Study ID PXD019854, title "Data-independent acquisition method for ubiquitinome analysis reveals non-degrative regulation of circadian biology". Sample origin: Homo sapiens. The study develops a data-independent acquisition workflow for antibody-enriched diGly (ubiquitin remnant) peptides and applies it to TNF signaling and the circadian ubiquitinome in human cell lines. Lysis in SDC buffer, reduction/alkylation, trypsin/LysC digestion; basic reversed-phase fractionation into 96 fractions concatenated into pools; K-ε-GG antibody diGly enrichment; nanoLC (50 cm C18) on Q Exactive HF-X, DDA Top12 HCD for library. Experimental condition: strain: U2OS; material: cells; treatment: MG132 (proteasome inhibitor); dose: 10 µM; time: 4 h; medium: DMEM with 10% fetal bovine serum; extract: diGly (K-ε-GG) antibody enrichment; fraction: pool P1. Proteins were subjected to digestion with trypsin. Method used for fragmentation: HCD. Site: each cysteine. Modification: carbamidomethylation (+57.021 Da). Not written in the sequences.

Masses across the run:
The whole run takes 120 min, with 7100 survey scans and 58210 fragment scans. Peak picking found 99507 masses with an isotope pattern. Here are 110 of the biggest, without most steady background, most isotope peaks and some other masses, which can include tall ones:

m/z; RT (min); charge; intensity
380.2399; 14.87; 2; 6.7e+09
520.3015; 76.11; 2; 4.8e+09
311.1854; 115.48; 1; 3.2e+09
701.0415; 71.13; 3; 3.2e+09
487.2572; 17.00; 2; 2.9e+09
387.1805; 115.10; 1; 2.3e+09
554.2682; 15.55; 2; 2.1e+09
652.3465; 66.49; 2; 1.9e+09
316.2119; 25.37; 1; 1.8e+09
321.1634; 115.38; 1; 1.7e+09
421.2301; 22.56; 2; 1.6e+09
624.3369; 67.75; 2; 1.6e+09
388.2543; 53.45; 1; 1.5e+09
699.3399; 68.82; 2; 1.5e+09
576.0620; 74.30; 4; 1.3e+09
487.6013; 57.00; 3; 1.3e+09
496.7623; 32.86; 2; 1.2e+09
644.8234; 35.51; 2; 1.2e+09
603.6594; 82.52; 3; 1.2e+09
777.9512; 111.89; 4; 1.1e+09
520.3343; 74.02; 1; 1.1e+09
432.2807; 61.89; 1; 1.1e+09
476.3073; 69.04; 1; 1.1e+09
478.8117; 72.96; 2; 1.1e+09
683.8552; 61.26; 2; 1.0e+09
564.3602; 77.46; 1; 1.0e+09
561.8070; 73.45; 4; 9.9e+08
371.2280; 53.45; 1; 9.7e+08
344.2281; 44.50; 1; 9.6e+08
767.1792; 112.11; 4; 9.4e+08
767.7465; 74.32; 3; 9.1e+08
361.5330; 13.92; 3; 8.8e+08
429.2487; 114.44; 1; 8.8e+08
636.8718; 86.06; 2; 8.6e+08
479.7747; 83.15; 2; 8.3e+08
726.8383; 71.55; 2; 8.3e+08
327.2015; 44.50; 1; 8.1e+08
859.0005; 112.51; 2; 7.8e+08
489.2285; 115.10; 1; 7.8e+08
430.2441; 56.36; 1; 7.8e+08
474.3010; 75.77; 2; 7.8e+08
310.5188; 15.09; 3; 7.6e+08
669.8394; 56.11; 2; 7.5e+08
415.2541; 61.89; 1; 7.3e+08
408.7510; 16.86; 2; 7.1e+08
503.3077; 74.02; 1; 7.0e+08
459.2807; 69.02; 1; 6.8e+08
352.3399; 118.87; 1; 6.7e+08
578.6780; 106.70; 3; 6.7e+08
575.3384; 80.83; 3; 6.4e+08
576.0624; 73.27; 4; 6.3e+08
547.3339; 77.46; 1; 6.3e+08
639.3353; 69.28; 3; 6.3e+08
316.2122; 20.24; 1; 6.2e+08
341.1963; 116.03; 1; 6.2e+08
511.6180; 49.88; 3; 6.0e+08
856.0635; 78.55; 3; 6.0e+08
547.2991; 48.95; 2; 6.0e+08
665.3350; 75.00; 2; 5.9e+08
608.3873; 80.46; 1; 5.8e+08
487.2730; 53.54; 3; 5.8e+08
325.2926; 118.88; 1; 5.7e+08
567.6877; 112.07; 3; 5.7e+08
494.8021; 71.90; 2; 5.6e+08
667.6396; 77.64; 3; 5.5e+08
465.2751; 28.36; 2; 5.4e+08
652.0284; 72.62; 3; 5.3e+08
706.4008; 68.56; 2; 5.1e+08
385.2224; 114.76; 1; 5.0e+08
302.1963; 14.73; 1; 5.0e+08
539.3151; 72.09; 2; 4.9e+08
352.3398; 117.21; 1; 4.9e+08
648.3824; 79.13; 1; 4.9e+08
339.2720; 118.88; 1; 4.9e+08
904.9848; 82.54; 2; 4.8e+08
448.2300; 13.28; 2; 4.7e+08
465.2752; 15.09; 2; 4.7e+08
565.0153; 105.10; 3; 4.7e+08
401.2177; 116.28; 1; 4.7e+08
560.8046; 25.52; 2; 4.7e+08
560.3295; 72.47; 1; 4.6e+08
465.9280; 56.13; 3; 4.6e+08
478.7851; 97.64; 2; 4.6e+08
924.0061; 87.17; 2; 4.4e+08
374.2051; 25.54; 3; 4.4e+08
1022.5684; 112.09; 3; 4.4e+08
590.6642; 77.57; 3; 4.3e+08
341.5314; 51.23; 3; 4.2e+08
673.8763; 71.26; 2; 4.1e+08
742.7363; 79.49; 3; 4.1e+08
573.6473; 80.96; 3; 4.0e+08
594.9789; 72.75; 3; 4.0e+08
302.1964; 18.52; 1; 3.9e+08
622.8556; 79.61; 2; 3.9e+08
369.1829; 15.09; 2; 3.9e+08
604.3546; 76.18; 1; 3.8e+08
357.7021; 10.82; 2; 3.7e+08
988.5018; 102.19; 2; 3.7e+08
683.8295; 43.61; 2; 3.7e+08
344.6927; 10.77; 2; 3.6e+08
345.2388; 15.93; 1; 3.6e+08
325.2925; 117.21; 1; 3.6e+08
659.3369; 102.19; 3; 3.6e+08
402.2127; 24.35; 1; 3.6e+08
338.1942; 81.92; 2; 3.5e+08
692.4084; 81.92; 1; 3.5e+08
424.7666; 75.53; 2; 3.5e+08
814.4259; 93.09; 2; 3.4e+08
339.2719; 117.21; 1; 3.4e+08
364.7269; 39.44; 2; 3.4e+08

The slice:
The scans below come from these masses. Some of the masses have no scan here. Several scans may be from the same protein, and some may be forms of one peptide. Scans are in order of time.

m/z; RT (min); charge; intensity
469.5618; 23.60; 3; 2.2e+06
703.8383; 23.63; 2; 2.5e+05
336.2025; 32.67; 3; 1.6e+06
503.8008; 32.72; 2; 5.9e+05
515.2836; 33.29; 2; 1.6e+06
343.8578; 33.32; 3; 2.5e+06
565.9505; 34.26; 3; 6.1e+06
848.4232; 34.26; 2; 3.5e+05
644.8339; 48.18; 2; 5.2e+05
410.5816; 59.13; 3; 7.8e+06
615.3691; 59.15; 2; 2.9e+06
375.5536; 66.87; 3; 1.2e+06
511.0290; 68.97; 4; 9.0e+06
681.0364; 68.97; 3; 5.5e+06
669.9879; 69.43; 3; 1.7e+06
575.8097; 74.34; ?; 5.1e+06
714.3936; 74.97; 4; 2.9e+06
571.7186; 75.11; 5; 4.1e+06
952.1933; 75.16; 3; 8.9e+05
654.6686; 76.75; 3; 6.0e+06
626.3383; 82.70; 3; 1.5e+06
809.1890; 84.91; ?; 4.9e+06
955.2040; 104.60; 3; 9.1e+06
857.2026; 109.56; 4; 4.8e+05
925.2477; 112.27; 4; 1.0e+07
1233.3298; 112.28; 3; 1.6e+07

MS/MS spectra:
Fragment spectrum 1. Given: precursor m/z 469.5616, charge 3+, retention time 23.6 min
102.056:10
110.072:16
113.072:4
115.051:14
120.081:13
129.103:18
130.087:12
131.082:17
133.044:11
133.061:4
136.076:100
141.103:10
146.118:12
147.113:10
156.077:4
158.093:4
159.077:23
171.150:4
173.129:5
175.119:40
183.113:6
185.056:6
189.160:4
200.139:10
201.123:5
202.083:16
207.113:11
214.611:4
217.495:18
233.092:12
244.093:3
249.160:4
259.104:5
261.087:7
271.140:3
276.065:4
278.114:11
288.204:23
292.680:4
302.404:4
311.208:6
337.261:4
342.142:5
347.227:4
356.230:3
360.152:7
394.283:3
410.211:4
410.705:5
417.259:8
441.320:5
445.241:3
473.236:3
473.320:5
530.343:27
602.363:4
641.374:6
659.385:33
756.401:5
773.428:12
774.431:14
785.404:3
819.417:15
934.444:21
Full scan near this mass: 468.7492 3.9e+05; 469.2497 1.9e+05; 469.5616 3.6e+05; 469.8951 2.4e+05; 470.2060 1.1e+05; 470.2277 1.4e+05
Likeliest peptide: TGSNIDCEK[GG]LR (prob. 0.99)
Source protein: Caspase-9 (CASP9, P55211)
Ion assignments:
175.119: y1
288.204: y2
530.343: y3
659.385: y4
819.417: y5
410.211: y5++
934.444: y6
159.077: b2
360.152: b4
473.236: b5
158.093: y1-NH3
641.374: y4-H2O
342.142: b4-H2O
131.082: a2
445.241: a5
259.104: internal-GSN
102.056: E immonium
133.044: C(cam) immonium

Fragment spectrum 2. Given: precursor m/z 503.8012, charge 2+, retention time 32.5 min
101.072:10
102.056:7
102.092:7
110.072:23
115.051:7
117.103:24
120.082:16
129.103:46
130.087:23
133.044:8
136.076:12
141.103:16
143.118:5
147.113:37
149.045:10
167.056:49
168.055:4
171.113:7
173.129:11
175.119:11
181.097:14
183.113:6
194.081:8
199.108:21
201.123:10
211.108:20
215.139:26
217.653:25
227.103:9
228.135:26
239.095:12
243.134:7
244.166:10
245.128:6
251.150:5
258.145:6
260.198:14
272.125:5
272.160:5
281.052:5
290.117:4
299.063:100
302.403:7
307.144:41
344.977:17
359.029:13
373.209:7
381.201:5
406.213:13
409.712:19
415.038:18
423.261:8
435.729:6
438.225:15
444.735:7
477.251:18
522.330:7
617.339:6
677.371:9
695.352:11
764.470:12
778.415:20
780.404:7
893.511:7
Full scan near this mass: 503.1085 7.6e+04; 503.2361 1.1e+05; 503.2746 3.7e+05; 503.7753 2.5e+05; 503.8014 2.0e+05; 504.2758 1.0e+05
Likeliest peptide: LEK[GG]VYLK (prob. 0.99)
Source protein: Exportin-5 (XPO5, Q9HAV4)
Ion assignments:
147.113: y1
260.198: y2
423.261: y3
522.330: y4
764.470: y5
893.511: y6
243.134: b2
129.103: y1-H2O
130.087: y1-NH3
215.139: a2
102.056: E immonium
136.076: Y immonium
Likely co-fragmented peptide: VQTSIAVCK/2 at m/z 503.28, with b2 228.135, y2 307.144, y3 406.213, y4 477.251, y6 677.371, y7 778.415

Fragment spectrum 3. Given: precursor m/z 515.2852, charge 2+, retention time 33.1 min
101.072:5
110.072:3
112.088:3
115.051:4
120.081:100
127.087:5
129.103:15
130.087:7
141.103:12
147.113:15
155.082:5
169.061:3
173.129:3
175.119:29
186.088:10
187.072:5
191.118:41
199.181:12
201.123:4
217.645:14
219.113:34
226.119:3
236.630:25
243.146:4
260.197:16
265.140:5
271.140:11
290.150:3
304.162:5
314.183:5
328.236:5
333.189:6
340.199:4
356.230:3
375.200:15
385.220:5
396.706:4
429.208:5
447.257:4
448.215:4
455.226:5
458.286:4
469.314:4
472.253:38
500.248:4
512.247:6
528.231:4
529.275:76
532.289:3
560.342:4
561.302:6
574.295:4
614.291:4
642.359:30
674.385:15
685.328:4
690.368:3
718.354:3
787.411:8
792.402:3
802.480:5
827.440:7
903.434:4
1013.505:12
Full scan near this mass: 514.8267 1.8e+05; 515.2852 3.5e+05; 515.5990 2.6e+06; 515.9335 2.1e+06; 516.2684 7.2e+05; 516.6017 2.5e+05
Likeliest peptide: K[GG]PSLDDLK (prob. 0.90)
Source protein: Probable E3 ubiquitin-protein ligase HERC4 (HERC4, Q5GLZ8)
Ion assignments:
147.113: y1
260.197: y2
690.368: y6
340.199: b2
129.103: y1-H2O
130.087: y1-NH3

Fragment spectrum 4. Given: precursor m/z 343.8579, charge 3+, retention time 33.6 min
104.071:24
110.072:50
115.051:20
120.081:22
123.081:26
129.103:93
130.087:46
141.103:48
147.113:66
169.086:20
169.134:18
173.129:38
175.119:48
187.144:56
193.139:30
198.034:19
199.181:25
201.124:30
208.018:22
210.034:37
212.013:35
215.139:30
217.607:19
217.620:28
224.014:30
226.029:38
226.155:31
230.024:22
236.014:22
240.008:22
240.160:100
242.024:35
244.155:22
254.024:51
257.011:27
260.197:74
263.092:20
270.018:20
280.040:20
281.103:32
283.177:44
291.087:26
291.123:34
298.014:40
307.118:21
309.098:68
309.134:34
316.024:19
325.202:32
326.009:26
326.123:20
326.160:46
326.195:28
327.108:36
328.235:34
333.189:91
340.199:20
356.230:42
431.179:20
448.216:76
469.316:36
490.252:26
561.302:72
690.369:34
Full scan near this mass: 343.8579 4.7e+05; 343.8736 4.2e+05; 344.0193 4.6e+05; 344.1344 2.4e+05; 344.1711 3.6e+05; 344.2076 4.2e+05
Same neutral mass as scan 3, in a different charge state. Shared peaks include that scan's b2, y1, y2 and y6.
Likeliest peptide: K[GG]PSLDDLK (prob. 0.90)
Source protein: Probable E3 ubiquitin-protein ligase HERC4 (HERC4, Q5GLZ8)
Ion assignments:
147.113: y1
260.197: y2
490.252: y4
690.369: y6
340.199: b2
129.103: y1-H2O
130.087: y1-NH3

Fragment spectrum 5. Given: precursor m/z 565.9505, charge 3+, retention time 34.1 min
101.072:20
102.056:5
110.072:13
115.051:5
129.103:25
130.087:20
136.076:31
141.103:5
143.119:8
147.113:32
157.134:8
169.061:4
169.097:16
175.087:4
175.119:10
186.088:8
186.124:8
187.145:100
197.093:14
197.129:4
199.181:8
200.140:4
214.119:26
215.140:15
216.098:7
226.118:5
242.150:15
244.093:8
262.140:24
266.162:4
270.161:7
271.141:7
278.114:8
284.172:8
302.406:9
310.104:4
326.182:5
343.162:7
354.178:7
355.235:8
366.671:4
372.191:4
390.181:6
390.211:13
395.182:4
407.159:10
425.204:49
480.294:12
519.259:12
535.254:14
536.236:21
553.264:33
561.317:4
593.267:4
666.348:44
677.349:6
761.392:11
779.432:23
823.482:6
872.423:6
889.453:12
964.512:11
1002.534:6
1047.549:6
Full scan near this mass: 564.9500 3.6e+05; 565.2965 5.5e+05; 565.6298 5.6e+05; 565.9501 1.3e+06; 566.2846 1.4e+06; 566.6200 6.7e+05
Likeliest peptide: VNEK[GG]M[Oxidation]GQIIQYDK (prob. 0.99)
Source protein: Probable E3 ubiquitin-protein ligase HERC4 (HERC4, Q5GLZ8)
Ion assignments:
147.113: y1
262.140: y2
425.204: y3
553.264: y4
666.348: y5
779.432: y6
964.512: y8
677.349: y10++
214.119: b2
343.162: b3
366.671: b5++
395.182: b6++
129.103: y1-H2O
130.087: y1-NH3
535.254: y4-H2O
536.236: y4-NH3
1047.549: y9-CH4SO
197.093: b2-NH3
186.124: a2
186.088: internal-GQ
216.098: internal-NE-CO
242.150: internal-QI
244.093: internal-NE
354.178: internal-EK[GG]-H2O
355.235: internal-QII
372.191: internal-EK[GG]
390.181: internal-K[GG]M[Oxidation]
407.159: internal-QYD
101.072: Q immonium
102.056: E immonium
136.076: Y immonium

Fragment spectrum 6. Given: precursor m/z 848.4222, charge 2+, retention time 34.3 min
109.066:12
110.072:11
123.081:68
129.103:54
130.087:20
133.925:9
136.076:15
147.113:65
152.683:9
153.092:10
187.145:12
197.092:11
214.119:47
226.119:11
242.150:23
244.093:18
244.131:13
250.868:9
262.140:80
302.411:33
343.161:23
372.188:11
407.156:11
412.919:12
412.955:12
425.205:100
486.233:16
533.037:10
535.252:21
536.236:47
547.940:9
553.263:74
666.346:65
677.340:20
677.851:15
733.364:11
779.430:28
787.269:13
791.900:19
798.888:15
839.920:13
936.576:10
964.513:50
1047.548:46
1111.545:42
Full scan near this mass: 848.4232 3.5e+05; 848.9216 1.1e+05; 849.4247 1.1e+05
The same neutral mass as scan 5, in a different charge state and at about the same time. Shared peaks include scan 5's y1, y2, y3, y4, y5, y6, y8 and y10++.
Likeliest peptide: VNEK[GG]M[Oxidation]GQIIQYDK (prob. 0.99)
Source protein: Probable E3 ubiquitin-protein ligase HERC4 (HERC4, Q5GLZ8)
Ion assignments:
147.113: y1
262.140: y2
425.205: y3
553.263: y4
666.346: y5
779.430: y6
964.513: y8
1111.545: y9
677.340: y10++
798.888: y12++
214.119: b2
343.161: b3
129.103: y1-H2O
130.087: y1-NH3
244.131: y2-H2O
535.252: y4-H2O
536.236: y4-NH3
1047.548: y9-CH4SO
197.092: b2-NH3
242.150: internal-QI
244.093: internal-NE
372.188: internal-EK[GG]
407.156: internal-QYD
486.233: internal-NEK[GG]
136.076: Y immonium

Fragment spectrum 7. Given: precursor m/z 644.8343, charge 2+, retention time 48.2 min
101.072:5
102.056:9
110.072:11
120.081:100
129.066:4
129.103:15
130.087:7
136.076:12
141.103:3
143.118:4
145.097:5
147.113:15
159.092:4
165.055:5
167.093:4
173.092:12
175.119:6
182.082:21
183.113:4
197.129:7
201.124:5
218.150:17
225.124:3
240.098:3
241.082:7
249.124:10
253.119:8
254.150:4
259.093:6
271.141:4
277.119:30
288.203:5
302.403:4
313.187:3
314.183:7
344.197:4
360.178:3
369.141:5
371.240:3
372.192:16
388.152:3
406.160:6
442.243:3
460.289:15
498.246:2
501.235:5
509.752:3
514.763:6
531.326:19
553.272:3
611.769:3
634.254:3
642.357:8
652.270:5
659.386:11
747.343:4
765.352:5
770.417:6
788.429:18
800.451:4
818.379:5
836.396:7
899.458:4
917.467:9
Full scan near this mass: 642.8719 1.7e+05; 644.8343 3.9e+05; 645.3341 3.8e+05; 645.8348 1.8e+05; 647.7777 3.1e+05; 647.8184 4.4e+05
Likeliest peptide: [Gln->pyro-Glu]-QLFEEQAK[GG]AK (prob. 0.99)
Source protein: Lysine--tRNA ligase (KARS1, Q15046)
Ion assignments:
147.113: y1
218.150: y2
460.289: y3
531.326: y4
659.386: y5
788.429: y6
917.467: y7
225.124: b2
372.192: b3
501.235: b4
129.103: y1-H2O
130.087: y1-NH3
201.124: y2-NH3
642.357: y5-NH3
770.417: y6-H2O
899.458: y7-H2O
197.129: a2
344.197: a3
241.082: internal-EE-H2O
249.124: internal-FE-CO
259.093: internal-EE
277.119: internal-FE
314.183: internal-AK[GG]
388.152: internal-FEE-H2O
406.160: internal-FEE
442.243: internal-QAK[GG]
101.072: Q immonium
102.056: E immonium
120.081: F immonium

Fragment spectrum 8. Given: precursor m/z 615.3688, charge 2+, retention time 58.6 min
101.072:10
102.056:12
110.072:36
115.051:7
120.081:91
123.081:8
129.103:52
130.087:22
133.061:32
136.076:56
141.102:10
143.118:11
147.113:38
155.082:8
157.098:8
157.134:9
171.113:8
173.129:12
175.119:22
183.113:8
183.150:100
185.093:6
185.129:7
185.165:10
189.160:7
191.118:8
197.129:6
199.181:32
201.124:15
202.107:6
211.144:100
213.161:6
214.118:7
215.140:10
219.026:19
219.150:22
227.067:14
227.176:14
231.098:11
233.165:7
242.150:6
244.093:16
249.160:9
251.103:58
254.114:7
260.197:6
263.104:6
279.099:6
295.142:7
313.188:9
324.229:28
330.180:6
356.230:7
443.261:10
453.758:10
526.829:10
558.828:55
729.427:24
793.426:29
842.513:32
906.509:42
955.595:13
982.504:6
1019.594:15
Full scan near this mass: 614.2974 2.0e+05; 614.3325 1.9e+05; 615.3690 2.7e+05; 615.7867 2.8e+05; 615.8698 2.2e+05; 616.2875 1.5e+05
Likeliest peptide: IPILGM[Oxidation]K[GG]SLK (prob. 0.99)
Source protein: Probable E3 ubiquitin-protein ligase HERC4 (HERC4, Q5GLZ8)
Ion assignments:
147.113: y1
260.197: y2
793.426: y6
906.509: y7
453.758: y7++
1019.594: y8
558.828: y9++
211.144: b2
324.229: b3
129.103: y1-H2O
130.087: y1-NH3
729.427: y6-CH4SO
842.513: y7-CH4SO
955.595: y8-CH4SO
526.829: y9-CH4SO++
183.150: a2
443.261: internal-K[GG]SL

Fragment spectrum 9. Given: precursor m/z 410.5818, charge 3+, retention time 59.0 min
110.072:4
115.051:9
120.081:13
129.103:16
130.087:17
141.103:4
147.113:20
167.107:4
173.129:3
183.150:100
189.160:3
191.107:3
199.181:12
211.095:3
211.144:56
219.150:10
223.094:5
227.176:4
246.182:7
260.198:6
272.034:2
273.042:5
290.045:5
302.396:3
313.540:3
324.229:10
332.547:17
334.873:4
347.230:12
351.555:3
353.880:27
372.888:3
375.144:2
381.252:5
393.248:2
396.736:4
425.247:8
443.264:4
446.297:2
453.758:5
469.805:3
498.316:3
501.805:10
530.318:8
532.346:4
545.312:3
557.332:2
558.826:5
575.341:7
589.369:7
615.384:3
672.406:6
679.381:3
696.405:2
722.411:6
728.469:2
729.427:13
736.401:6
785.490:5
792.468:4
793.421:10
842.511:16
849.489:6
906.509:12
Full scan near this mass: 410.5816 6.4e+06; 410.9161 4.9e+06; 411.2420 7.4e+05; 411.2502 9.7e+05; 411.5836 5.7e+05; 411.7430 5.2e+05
Same neutral mass as scan 8, at another charge and at about the same time. Recurring here: scan 8's b2, b3, y1, y2, y6, y7, y7++ and y9++.
Likeliest peptide: IPILGM[Oxidation]K[GG]SLK (prob. 0.99)
Source protein: Probable E3 ubiquitin-protein ligase HERC4 (HERC4, Q5GLZ8)
Ion assignments:
147.113: y1
260.198: y2
347.230: y3
589.369: y4
736.401: y5
793.421: y6
906.509: y7
453.758: y7++
558.826: y9++
372.888: y9+++
211.144: b2
324.229: b3
129.103: y1-H2O
130.087: y1-NH3
672.406: y5-CH4SO
729.427: y6-CH4SO
842.511: y7-CH4SO
183.150: a2
199.181: internal-IL-CO
227.176: internal-IL
381.252: internal-PILG
443.264: internal-K[GG]SL

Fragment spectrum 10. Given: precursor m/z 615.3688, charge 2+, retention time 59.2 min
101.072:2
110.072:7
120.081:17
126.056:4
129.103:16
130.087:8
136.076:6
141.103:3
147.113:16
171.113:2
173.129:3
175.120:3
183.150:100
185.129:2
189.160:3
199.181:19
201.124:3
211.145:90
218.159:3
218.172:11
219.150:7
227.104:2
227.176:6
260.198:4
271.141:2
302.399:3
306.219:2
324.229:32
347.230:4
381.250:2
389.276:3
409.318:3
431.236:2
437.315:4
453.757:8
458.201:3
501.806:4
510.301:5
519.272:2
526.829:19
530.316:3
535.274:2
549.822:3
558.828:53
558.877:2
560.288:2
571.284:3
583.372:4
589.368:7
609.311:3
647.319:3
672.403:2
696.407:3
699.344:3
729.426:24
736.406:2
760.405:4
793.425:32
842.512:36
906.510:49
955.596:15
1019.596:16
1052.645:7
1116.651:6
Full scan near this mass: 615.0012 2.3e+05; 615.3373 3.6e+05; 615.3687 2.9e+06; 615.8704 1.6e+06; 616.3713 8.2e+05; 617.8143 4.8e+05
Same precursor as scan 8. The peaks in common include that scan's b3, y1, y2, y6, y7, y7++, y8 and y9++.
Likeliest peptide: IPILGM[Oxidation]K[GG]SLK (prob. 0.99)
Source protein: Probable E3 ubiquitin-protein ligase HERC4 (HERC4, Q5GLZ8)
Ion assignments:
147.113: y1
260.198: y2
347.230: y3
589.368: y4
736.406: y5
793.425: y6
906.510: y7
453.757: y7++
1019.596: y8
510.301: y8++
1116.651: y9
558.828: y9++
211.145: b2
324.229: b3
437.315: b4
129.103: y1-H2O
130.087: y1-NH3
672.403: y5-CH4SO
729.426: y6-CH4SO
842.512: y7-CH4SO
955.596: y8-CH4SO
1052.645: y9-CH4SO
526.829: y9-CH4SO++
549.822: y9-H2O++
306.219: b3-H2O
183.150: a2
409.318: a4
583.372: p-CH4SO++
171.113: internal-LG
173.129: internal-SL-CO
199.181: internal-IL-CO
201.124: internal-SL
227.176: internal-IL
381.250: internal-PILG
431.236: internal-ILGM[Oxidation]
560.288: internal-LGM[Oxidation]K[GG]

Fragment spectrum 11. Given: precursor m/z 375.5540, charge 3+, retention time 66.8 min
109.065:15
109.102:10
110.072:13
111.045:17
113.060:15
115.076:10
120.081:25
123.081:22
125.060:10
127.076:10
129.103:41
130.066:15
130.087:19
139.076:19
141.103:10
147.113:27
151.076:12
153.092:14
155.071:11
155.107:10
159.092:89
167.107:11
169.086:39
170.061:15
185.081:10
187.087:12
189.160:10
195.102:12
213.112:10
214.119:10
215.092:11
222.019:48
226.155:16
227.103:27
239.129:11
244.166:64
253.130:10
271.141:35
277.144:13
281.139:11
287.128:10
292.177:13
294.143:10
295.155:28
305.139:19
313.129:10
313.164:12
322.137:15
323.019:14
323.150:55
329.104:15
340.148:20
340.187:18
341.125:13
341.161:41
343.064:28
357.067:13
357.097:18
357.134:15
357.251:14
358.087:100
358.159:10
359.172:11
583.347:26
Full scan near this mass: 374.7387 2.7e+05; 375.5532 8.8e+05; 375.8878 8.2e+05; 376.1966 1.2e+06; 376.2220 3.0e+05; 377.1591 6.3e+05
Likeliest peptide: LK[GG]WPELPK (prob. 0.65)
Source protein: Retinoid-inducible serine carboxypeptidase (SCPEP1, Q9HB40), if the peptide is right
Ion assignments:
147.113: y1
244.166: y2
357.251: y3
583.347: y5
292.177: y5++
129.103: y1-H2O
130.087: y1-NH3
226.155: y2-H2O
159.092: W immonium

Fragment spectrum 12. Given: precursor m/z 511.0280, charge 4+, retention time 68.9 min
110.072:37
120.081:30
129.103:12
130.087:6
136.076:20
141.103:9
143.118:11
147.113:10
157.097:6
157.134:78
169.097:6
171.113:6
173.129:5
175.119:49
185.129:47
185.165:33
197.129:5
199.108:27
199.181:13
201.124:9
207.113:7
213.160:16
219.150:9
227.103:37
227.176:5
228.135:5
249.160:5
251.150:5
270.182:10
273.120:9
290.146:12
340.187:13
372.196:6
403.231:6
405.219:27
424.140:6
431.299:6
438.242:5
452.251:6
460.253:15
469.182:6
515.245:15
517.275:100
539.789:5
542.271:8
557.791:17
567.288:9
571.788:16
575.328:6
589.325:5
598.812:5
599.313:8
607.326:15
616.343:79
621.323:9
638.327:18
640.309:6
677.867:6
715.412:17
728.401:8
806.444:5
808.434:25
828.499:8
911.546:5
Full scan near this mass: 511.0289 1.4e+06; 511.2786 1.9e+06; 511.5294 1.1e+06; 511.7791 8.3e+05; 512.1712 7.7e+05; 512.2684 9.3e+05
Likeliest peptide: IAPELYHK[GG]M[Oxidation]LVVGGIDR (prob. 0.99)
Source protein: Lysine--tRNA ligase (KARS1, Q15046)
Ion assignments:
175.119: y1
290.146: y2
403.231: y3
460.253: y4
517.275: y5
616.343: y6
715.412: y7
828.499: y8
677.867: y11++
452.251: y11+++
185.129: b2
273.120: y2-NH3
599.313: y6-NH3
157.134: a2
129.103: internal-VG-CO
141.103: internal-AP-CO
143.118: internal-GI-CO
157.097: internal-VG
169.097: internal-AP
171.113: internal-GI
185.165: internal-LV-CO
199.108: internal-PE-CO
213.160: internal-LV
227.103: internal-PE
228.135: internal-GGI
340.187: internal-PEL
640.309: internal-PELYH
110.072: H immonium
136.076: Y immonium

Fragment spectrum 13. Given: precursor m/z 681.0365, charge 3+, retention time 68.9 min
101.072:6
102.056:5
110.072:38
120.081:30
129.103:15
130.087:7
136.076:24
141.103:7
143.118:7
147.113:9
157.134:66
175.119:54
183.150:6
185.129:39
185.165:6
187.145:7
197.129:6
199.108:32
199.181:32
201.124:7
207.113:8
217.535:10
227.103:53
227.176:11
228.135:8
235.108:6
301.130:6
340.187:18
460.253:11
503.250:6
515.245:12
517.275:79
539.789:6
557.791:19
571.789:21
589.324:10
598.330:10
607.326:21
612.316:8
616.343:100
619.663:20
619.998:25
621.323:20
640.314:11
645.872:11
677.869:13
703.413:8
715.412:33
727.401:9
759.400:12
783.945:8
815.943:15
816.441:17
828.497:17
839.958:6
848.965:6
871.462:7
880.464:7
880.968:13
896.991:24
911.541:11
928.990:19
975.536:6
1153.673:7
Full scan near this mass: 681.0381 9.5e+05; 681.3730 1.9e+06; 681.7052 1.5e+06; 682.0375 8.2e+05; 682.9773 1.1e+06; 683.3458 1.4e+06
The same neutral mass as scan 12, at another charge and at about the same time. Recurring here: that scan's b2, y1, y4, y5, y6, y7, y8 and y11++.
Likeliest peptide: IAPELYHK[GG]M[Oxidation]LVVGGIDR (prob. 0.99)
Source protein: Lysine--tRNA ligase (KARS1, Q15046)
Ion assignments:
175.119: y1
460.253: y4
517.275: y5
616.343: y6
715.412: y7
828.497: y8
975.536: y9
677.869: y11++
759.400: y12++
815.943: y13++
880.464: y14++
928.990: y15++
619.663: y15+++
185.129: b2
598.330: y6-H2O
1153.673: y10-CH4SO
645.872: y11-CH4SO++
727.401: y12-CH4SO++
783.945: y13-CH4SO++
871.462: y14-H2O++
896.991: y15-CH4SO++
157.134: a2
199.108: internal-PE-CO
227.103: internal-PE
228.135: internal-GGI
301.130: internal-YH
340.187: internal-PEL
503.250: internal-PELY
640.314: internal-PELYH
102.056: E immonium
110.072: H immonium
136.076: Y immonium
619.998: y15+++ M+1
816.441: y13++ M+1
880.968: y14++ M+1

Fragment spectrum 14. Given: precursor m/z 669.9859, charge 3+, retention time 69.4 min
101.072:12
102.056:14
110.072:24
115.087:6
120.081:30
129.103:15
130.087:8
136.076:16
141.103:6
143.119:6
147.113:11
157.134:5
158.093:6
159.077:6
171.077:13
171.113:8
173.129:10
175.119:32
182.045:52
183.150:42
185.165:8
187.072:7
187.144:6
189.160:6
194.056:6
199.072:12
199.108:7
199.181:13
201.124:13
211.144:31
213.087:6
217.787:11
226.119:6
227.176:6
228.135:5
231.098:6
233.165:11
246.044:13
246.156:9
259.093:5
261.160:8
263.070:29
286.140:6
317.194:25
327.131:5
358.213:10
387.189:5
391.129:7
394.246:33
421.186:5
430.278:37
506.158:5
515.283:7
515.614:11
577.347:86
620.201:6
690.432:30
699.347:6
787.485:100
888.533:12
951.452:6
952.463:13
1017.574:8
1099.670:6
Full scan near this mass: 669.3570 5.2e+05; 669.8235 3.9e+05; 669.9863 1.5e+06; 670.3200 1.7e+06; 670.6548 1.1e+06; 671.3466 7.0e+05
Likeliest peptide: DM[Oxidation]QDNK[GG]EETPLFLAAR (prob. 0.99)
Source protein: Neurogenic locus notch homolog protein 2 (NOTCH2, Q04721)
Ion assignments:
175.119: y1
246.156: y2
317.194: y3
430.278: y4
577.347: y5
690.432: y6
787.485: y7
394.246: y7++
888.533: y8
1017.574: y9
263.070: b2
391.129: b3
506.158: b4
620.201: b5
158.093: y1-NH3
199.072: b2-CH4SO
327.131: b3-CH4SO
171.113: internal-TP-CO
183.150: internal-PL-CO
199.108: internal-TP
211.144: internal-PL
213.087: internal-ET-H2O
231.098: internal-ET
233.165: internal-LF-CO
259.093: internal-EE
261.160: internal-LF
358.213: internal-PLF
101.072: Q immonium
102.056: E immonium
120.081: F immonium

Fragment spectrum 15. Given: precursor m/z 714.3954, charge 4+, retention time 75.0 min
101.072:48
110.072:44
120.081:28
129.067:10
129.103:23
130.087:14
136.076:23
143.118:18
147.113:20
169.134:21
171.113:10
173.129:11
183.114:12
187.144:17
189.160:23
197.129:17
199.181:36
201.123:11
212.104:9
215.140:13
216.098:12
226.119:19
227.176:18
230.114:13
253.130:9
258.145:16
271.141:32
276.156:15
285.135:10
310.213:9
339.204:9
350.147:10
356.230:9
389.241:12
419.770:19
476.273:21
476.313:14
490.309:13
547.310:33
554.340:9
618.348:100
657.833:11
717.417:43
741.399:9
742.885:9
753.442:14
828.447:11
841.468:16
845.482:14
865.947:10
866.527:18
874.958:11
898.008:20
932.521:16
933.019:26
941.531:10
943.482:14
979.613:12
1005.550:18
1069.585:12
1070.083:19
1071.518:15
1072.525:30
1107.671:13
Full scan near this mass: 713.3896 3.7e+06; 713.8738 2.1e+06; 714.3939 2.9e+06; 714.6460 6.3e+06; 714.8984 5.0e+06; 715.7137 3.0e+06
Likeliest peptide: LLFHK[GG]LIQPDHPQISQQVAASLEK (prob. 0.99)
Source protein: Probable E3 ubiquitin-protein ligase HERC4 (HERC4, Q5GLZ8)
Ion assignments:
147.113: y1
276.156: y2
389.241: y3
476.273: y4
547.310: y5
618.348: y6
717.417: y7
845.482: y8
227.176: b2
753.442: b5
866.527: b6
979.613: b7
490.309: b7++
1107.671: b8
554.340: b8++
841.468: b13++
898.008: b14++
941.531: b15++
1005.550: b16++
1069.585: b17++
129.103: y1-H2O
130.087: y1-NH3
258.145: y2-H2O
828.447: y8-NH3
865.947: y16-NH3++
356.230: b3-H2O
932.521: b15-H2O++
199.181: a2
143.118: internal-VA-CO
171.113: internal-VA
173.129: internal-IS-CO
183.114: internal-IS-H2O
201.123: internal-IS
212.104: internal-AAS-H2O
216.098: internal-SQ
226.119: internal-QP
230.114: internal-AAS
285.135: internal-FH
339.204: internal-IQP
350.147: internal-PDH
101.072: Q immonium
110.072: H immonium
120.081: F immonium
933.019: b15-H2O++ M+1
1070.083: b17++ M+1

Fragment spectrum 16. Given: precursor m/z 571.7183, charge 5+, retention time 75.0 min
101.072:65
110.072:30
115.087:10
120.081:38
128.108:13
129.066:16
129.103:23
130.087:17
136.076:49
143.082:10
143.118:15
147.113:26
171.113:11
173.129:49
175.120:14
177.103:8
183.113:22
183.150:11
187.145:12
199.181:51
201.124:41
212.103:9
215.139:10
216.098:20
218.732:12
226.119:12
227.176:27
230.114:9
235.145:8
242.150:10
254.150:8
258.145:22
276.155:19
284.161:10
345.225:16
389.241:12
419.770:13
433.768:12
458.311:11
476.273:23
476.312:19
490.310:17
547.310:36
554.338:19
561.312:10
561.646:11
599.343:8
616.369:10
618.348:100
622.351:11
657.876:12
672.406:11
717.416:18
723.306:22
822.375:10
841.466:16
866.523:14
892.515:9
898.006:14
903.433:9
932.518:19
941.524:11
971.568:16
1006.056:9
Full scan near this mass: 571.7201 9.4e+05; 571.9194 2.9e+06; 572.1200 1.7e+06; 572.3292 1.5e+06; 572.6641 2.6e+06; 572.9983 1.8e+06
The same neutral mass as scan 15, at another charge and at about the same time. Recurring here: scan 15's b15++, y1, y2, y3, y4, y5, y6 and y7.
Likeliest peptide: LLFHK[GG]LIQPDHPQISQQVAASLEK (prob. 0.99)
Source protein: Probable E3 ubiquitin-protein ligase HERC4 (HERC4, Q5GLZ8)
Ion assignments:
147.113: y1
276.155: y2
389.241: y3
476.273: y4
547.310: y5
618.348: y6
717.416: y7
227.176: b2
866.523: b6
433.768: b6++
490.310: b7++
554.338: b8++
841.466: b13++
561.312: b13+++
898.006: b14++
941.524: b15++
129.103: y1-H2O
130.087: y1-NH3
258.145: y2-H2O
932.518: b15-H2O++
199.181: a2
115.087: internal-AA-CO
143.082: internal-AA
143.118: internal-VA-CO
171.113: internal-VA
173.129: internal-IS-CO
183.113: internal-IS-H2O
201.124: internal-IS
212.103: internal-AAS-H2O
216.098: internal-SQ
226.119: internal-QP
230.114: internal-AAS
242.150: internal-IQ
101.072: Q immonium
110.072: H immonium
120.081: F immonium
561.646: b13+++ M+1

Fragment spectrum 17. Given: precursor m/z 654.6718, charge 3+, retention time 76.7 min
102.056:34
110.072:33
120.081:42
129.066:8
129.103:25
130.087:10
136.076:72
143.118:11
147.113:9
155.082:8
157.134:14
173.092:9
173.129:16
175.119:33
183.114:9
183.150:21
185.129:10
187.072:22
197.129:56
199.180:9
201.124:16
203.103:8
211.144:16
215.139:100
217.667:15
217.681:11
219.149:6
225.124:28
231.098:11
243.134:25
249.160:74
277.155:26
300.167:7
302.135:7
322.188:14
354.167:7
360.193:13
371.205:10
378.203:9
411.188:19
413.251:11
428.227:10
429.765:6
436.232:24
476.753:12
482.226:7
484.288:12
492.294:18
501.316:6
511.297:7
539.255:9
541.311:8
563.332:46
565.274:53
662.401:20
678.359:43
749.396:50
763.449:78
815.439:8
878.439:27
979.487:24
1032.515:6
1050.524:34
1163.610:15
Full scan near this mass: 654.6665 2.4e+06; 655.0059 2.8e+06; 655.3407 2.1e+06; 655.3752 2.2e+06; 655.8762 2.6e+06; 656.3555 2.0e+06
Likeliest peptide: not identified

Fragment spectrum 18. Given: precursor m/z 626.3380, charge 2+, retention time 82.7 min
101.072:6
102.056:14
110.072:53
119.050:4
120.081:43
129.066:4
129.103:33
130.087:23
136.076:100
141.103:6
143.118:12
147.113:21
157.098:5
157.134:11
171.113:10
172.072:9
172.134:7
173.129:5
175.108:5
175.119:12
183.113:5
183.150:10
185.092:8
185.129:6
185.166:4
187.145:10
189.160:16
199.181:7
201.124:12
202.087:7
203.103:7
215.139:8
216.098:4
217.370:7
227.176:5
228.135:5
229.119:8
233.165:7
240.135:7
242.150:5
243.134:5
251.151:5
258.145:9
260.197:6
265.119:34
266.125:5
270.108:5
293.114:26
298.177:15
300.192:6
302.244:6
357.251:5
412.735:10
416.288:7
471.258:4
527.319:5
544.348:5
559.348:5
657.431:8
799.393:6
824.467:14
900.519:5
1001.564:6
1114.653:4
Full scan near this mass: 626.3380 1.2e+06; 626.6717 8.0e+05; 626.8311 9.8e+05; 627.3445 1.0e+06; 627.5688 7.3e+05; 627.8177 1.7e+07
Likeliest peptide: no confident match

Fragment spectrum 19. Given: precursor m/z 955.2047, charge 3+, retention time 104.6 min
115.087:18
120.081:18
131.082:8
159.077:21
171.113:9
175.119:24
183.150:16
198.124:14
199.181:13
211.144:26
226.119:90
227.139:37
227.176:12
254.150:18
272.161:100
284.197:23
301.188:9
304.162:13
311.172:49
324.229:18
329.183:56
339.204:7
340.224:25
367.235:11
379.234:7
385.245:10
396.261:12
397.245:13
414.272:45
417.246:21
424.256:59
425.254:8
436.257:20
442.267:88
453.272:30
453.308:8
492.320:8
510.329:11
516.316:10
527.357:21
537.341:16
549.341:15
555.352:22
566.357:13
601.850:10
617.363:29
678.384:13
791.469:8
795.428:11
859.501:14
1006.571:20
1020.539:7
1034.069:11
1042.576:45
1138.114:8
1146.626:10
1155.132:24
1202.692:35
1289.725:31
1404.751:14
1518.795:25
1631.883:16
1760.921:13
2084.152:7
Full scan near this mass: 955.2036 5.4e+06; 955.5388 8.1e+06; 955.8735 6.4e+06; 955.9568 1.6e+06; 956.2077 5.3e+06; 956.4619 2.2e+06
Likeliest peptide: SAILGLPQPLLELNDSPVFK[GG]TVLER (prob. 0.99)
Source protein: Exportin-5 (XPO5, Q9HAV4)
Ion assignments:
175.119: y1
304.162: y2
417.246: y3
516.316: y4
617.363: y5
859.501: y6
1006.571: y7
1202.692: y9
601.850: y9++
1289.725: y10
1404.751: y11
1518.795: y12
1631.883: y13
1760.921: y14
2084.152: y17
1042.576: y17++
1155.132: y19++
159.077: b2
272.161: b3
385.245: b4
442.267: b5
555.352: b6
1034.069: y17-NH3++
1146.626: y19-NH3++
254.150: b3-H2O
367.235: b4-H2O
424.256: b5-H2O
537.341: b6-H2O
131.082: a2
414.272: a5
527.357: a6
171.113: internal-LG
183.150: internal-LP-CO
198.124: internal-PQ-CO
199.181: internal-IL-CO
211.144: internal-LP
226.119: internal-PQ
227.176: internal-IL
284.197: internal-ILG
324.229: internal-PLL
339.204: internal-LPQ
436.257: internal-LPQP
453.272: internal-PLLE
549.341: internal-PQPLL
566.357: internal-PLLEL
678.384: internal-PQPLLE
120.081: F immonium

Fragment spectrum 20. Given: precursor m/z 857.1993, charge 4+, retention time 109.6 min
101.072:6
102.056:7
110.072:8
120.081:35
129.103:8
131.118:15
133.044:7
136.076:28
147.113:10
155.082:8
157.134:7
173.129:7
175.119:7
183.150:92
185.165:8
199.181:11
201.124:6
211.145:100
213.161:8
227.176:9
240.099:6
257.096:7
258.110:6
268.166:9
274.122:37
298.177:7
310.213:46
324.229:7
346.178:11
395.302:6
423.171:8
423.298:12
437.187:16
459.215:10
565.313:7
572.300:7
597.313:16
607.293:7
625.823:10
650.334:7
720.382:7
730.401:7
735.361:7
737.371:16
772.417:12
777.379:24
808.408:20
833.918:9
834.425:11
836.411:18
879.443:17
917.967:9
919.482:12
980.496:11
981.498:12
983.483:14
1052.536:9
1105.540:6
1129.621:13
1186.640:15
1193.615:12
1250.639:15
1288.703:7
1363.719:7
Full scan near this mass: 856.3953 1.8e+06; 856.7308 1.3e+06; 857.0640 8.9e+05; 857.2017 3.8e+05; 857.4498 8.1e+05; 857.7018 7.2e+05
Likeliest peptide: PLVLFCPPEHYEALVSPILGPLFTYLHM[Oxidation]R (prob. 0.95)
Source protein: Exportin-5 (XPO5, Q9HAV4)
Ion assignments:
175.119: y1
459.215: y3
572.300: y4
735.361: y5
836.411: y6
983.483: y7
1193.615: y9
597.313: y9++
1250.639: y10
625.823: y10++
1363.719: y11
211.145: b2
310.213: b3
423.298: b4
730.401: b6
777.379: b13++
833.918: b14++
772.417: y6-CH4SO
919.482: y7-CH4SO
1129.621: y9-CH4SO
565.313: y9-CH4SO++
1186.640: y10-CH4SO
917.967: b16-H2O++
183.150: a2
395.302: a4
155.082: internal-GP
185.165: internal-LV-CO
199.181: internal-IL-CO
213.161: internal-LV
227.176: internal-IL
268.166: internal-LGP
298.177: internal-SPI
324.229: internal-PIL
102.056: E immonium
110.072: H immonium
120.081: F immonium
133.044: C(cam) immonium
136.076: Y immonium
834.425: b14++ M+1

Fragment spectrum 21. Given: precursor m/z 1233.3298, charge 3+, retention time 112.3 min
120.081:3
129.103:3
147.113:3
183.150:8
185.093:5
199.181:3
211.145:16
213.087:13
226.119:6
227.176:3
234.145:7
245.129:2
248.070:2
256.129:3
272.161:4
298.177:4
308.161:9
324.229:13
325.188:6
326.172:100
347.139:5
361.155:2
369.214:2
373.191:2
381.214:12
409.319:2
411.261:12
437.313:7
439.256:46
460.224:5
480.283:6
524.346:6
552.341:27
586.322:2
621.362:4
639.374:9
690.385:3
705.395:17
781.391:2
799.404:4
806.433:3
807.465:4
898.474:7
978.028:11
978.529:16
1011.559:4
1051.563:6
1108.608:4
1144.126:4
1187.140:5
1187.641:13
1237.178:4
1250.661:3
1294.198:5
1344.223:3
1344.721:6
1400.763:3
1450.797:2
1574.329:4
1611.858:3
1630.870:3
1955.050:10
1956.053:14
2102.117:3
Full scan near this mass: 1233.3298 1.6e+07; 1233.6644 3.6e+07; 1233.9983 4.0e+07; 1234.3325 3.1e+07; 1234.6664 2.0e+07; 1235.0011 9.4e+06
Likeliest peptide: DPLILSCVLTNVSALFPFVTYRPEFLPQVFSK (prob. 0.99)
Source protein: Exportin-5 (XPO5, Q9HAV4)
Ion assignments:
147.113: y1
234.145: y2
381.214: y3
480.283: y4
705.395: y6
1611.858: y13
806.433: y13++
1955.050: y16
978.028: y16++
2102.117: y17
1051.563: y17++
1187.140: y20++
1344.223: y23++
1400.763: y24++
213.087: b2
326.172: b3
439.256: b4
552.341: b5
639.374: b6
799.404: b7
898.474: b8
1011.559: b9
129.103: y1-H2O
308.161: b3-H2O
621.362: b6-H2O
781.391: b7-H2O
1294.198: b23-NH3++
185.093: a2
298.177: a3
411.261: a4
524.346: a5
183.150: internal-PL-CO
199.181: internal-LI-CO
211.145: internal-PL
226.119: internal-PQ
227.176: internal-LI
245.129: internal-FP
248.070: internal-SC
272.161: internal-SAL
324.229: internal-PLI
325.188: internal-PQV
347.139: internal-SCV
361.155: internal-LSC
373.191: internal-CVL
437.313: internal-PLIL
460.224: internal-LSCV
120.081: F immonium
978.529: y16++ M+1
1187.641: y20++ M+1
1344.721: y23++ M+1
1956.053: y16 M+1

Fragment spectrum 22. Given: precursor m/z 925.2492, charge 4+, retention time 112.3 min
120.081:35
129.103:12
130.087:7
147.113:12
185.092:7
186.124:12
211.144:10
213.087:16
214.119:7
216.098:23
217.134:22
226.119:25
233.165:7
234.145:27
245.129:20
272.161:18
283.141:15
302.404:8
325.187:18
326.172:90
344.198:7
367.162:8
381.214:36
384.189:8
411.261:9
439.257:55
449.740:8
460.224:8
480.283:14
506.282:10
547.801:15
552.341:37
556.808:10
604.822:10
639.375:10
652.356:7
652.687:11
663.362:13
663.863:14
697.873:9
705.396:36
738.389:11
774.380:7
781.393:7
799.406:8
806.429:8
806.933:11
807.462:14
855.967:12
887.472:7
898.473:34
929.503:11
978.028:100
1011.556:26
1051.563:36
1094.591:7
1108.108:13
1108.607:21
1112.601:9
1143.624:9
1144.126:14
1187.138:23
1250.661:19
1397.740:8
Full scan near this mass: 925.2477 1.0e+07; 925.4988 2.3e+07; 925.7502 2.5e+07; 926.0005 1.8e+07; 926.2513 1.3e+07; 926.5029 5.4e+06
Same neutral mass as scan 21, in a different charge state and at about the same time. Shared peaks include scan 21's y2, y3, y4, y6, y13++, y16++, y17++ and y20++.
Likeliest peptide: DPLILSCVLTNVSALFPFVTYRPEFLPQVFSK (prob. 0.98)
Source protein: Exportin-5 (XPO5, Q9HAV4)
Ion assignments:
147.113: y1
234.145: y2
381.214: y3
480.283: y4
705.396: y6
1094.591: y9
547.801: y9++
806.429: y13++
855.967: y14++
929.503: y15++
978.028: y16++
652.356: y16+++
1051.563: y17++
1108.108: y18++
1143.624: y19++
1187.138: y20++
213.087: b2
326.172: b3
439.257: b4
552.341: b5
639.375: b6
799.406: b7
898.473: b8
1011.556: b9
1112.601: b10
129.103: y1-H2O
130.087: y1-NH3
344.198: y6-H2O++
781.393: b7-H2O
185.092: a2
411.261: a4
186.124: internal-NV-CO
211.144: internal-PL
214.119: internal-NV
216.098: internal-TN
217.134: internal-FP-CO
226.119: internal-PQ
245.129: internal-FP
272.161: internal-SAL
325.187: internal-PQV
460.224: internal-LSCV
120.081: F immonium
652.687: y16+++ M+1
806.933: y13++ M+1
1108.607: y18++ M+1
1144.126: y19++ M+1

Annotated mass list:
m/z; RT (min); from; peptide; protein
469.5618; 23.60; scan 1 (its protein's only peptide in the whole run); TGSNIDCEK[GG]LR; CASP9 (rests on one peptide)
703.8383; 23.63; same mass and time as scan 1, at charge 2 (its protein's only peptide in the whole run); TGSNIDCEK[GG]LR; CASP9 (rests on one peptide)
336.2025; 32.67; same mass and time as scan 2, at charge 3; LEK[GG]VYLK; XPO5
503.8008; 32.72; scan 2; LEK[GG]VYLK; XPO5
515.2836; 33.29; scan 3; K[GG]PSLDDLK; HERC4
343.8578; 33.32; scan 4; K[GG]PSLDDLK; HERC4
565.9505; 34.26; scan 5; VNEK[GG]M[Oxidation]GQIIQYDK; HERC4
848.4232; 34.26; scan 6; VNEK[GG]M[Oxidation]GQIIQYDK; HERC4
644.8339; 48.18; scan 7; [Gln->pyro-Glu]-QLFEEQAK[GG]AK; KARS1
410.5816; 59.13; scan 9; IPILGM[Oxidation]K[GG]SLK; HERC4
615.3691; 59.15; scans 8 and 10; IPILGM[Oxidation]K[GG]SLK; HERC4
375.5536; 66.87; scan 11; LK[GG]WPELPK (uncertain); SCPEP1, if the peptide is right
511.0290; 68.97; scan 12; IAPELYHK[GG]M[Oxidation]LVVGGIDR; KARS1
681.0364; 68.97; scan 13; IAPELYHK[GG]M[Oxidation]LVVGGIDR; KARS1
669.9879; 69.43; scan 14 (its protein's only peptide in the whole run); DM[Oxidation]QDNK[GG]EETPLFLAAR; NOTCH2 (rests on one peptide)
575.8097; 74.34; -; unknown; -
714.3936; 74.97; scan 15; LLFHK[GG]LIQPDHPQISQQVAASLEK; HERC4
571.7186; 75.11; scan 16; LLFHK[GG]LIQPDHPQISQQVAASLEK; HERC4
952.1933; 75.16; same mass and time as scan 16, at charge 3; LLFHK[GG]LIQPDHPQISQQVAASLEK; HERC4
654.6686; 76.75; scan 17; unknown; -
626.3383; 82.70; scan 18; unknown; -
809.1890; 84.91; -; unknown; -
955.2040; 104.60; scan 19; SAILGLPQPLLELNDSPVFK[GG]TVLER; XPO5
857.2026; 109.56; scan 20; PLVLFCPPEHYEALVSPILGPLFTYLHM[Oxidation]R; XPO5
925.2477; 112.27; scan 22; DPLILSCVLTNVSALFPFVTYRPEFLPQVFSK; XPO5
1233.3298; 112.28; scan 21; DPLILSCVLTNVSALFPFVTYRPEFLPQVFSK; XPO5

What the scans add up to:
- Scans 2, 19, 20, 21 and 22: 4 peptides of Exportin-5 (XPO5, Q9HAV4). These scans cover residues 85-91, 545-576, 811-835 and 898-926 of its 1204 residues.
- Scans 3, 4, 5, 6, 8, 9, 10, 15 and 16: 4 peptides of Probable E3 ubiquitin-protein ligase HERC4 (HERC4, Q5GLZ8). These scans cover residues 465-488, 603-615, 828-835 and 997-1006 of its 1057 residues.
- Scans 7, 12 and 13: 2 peptides of Lysine--tRNA ligase (KARS1, Q15046). These scans cover residues 298-314 and 510-519 of its 597 residues.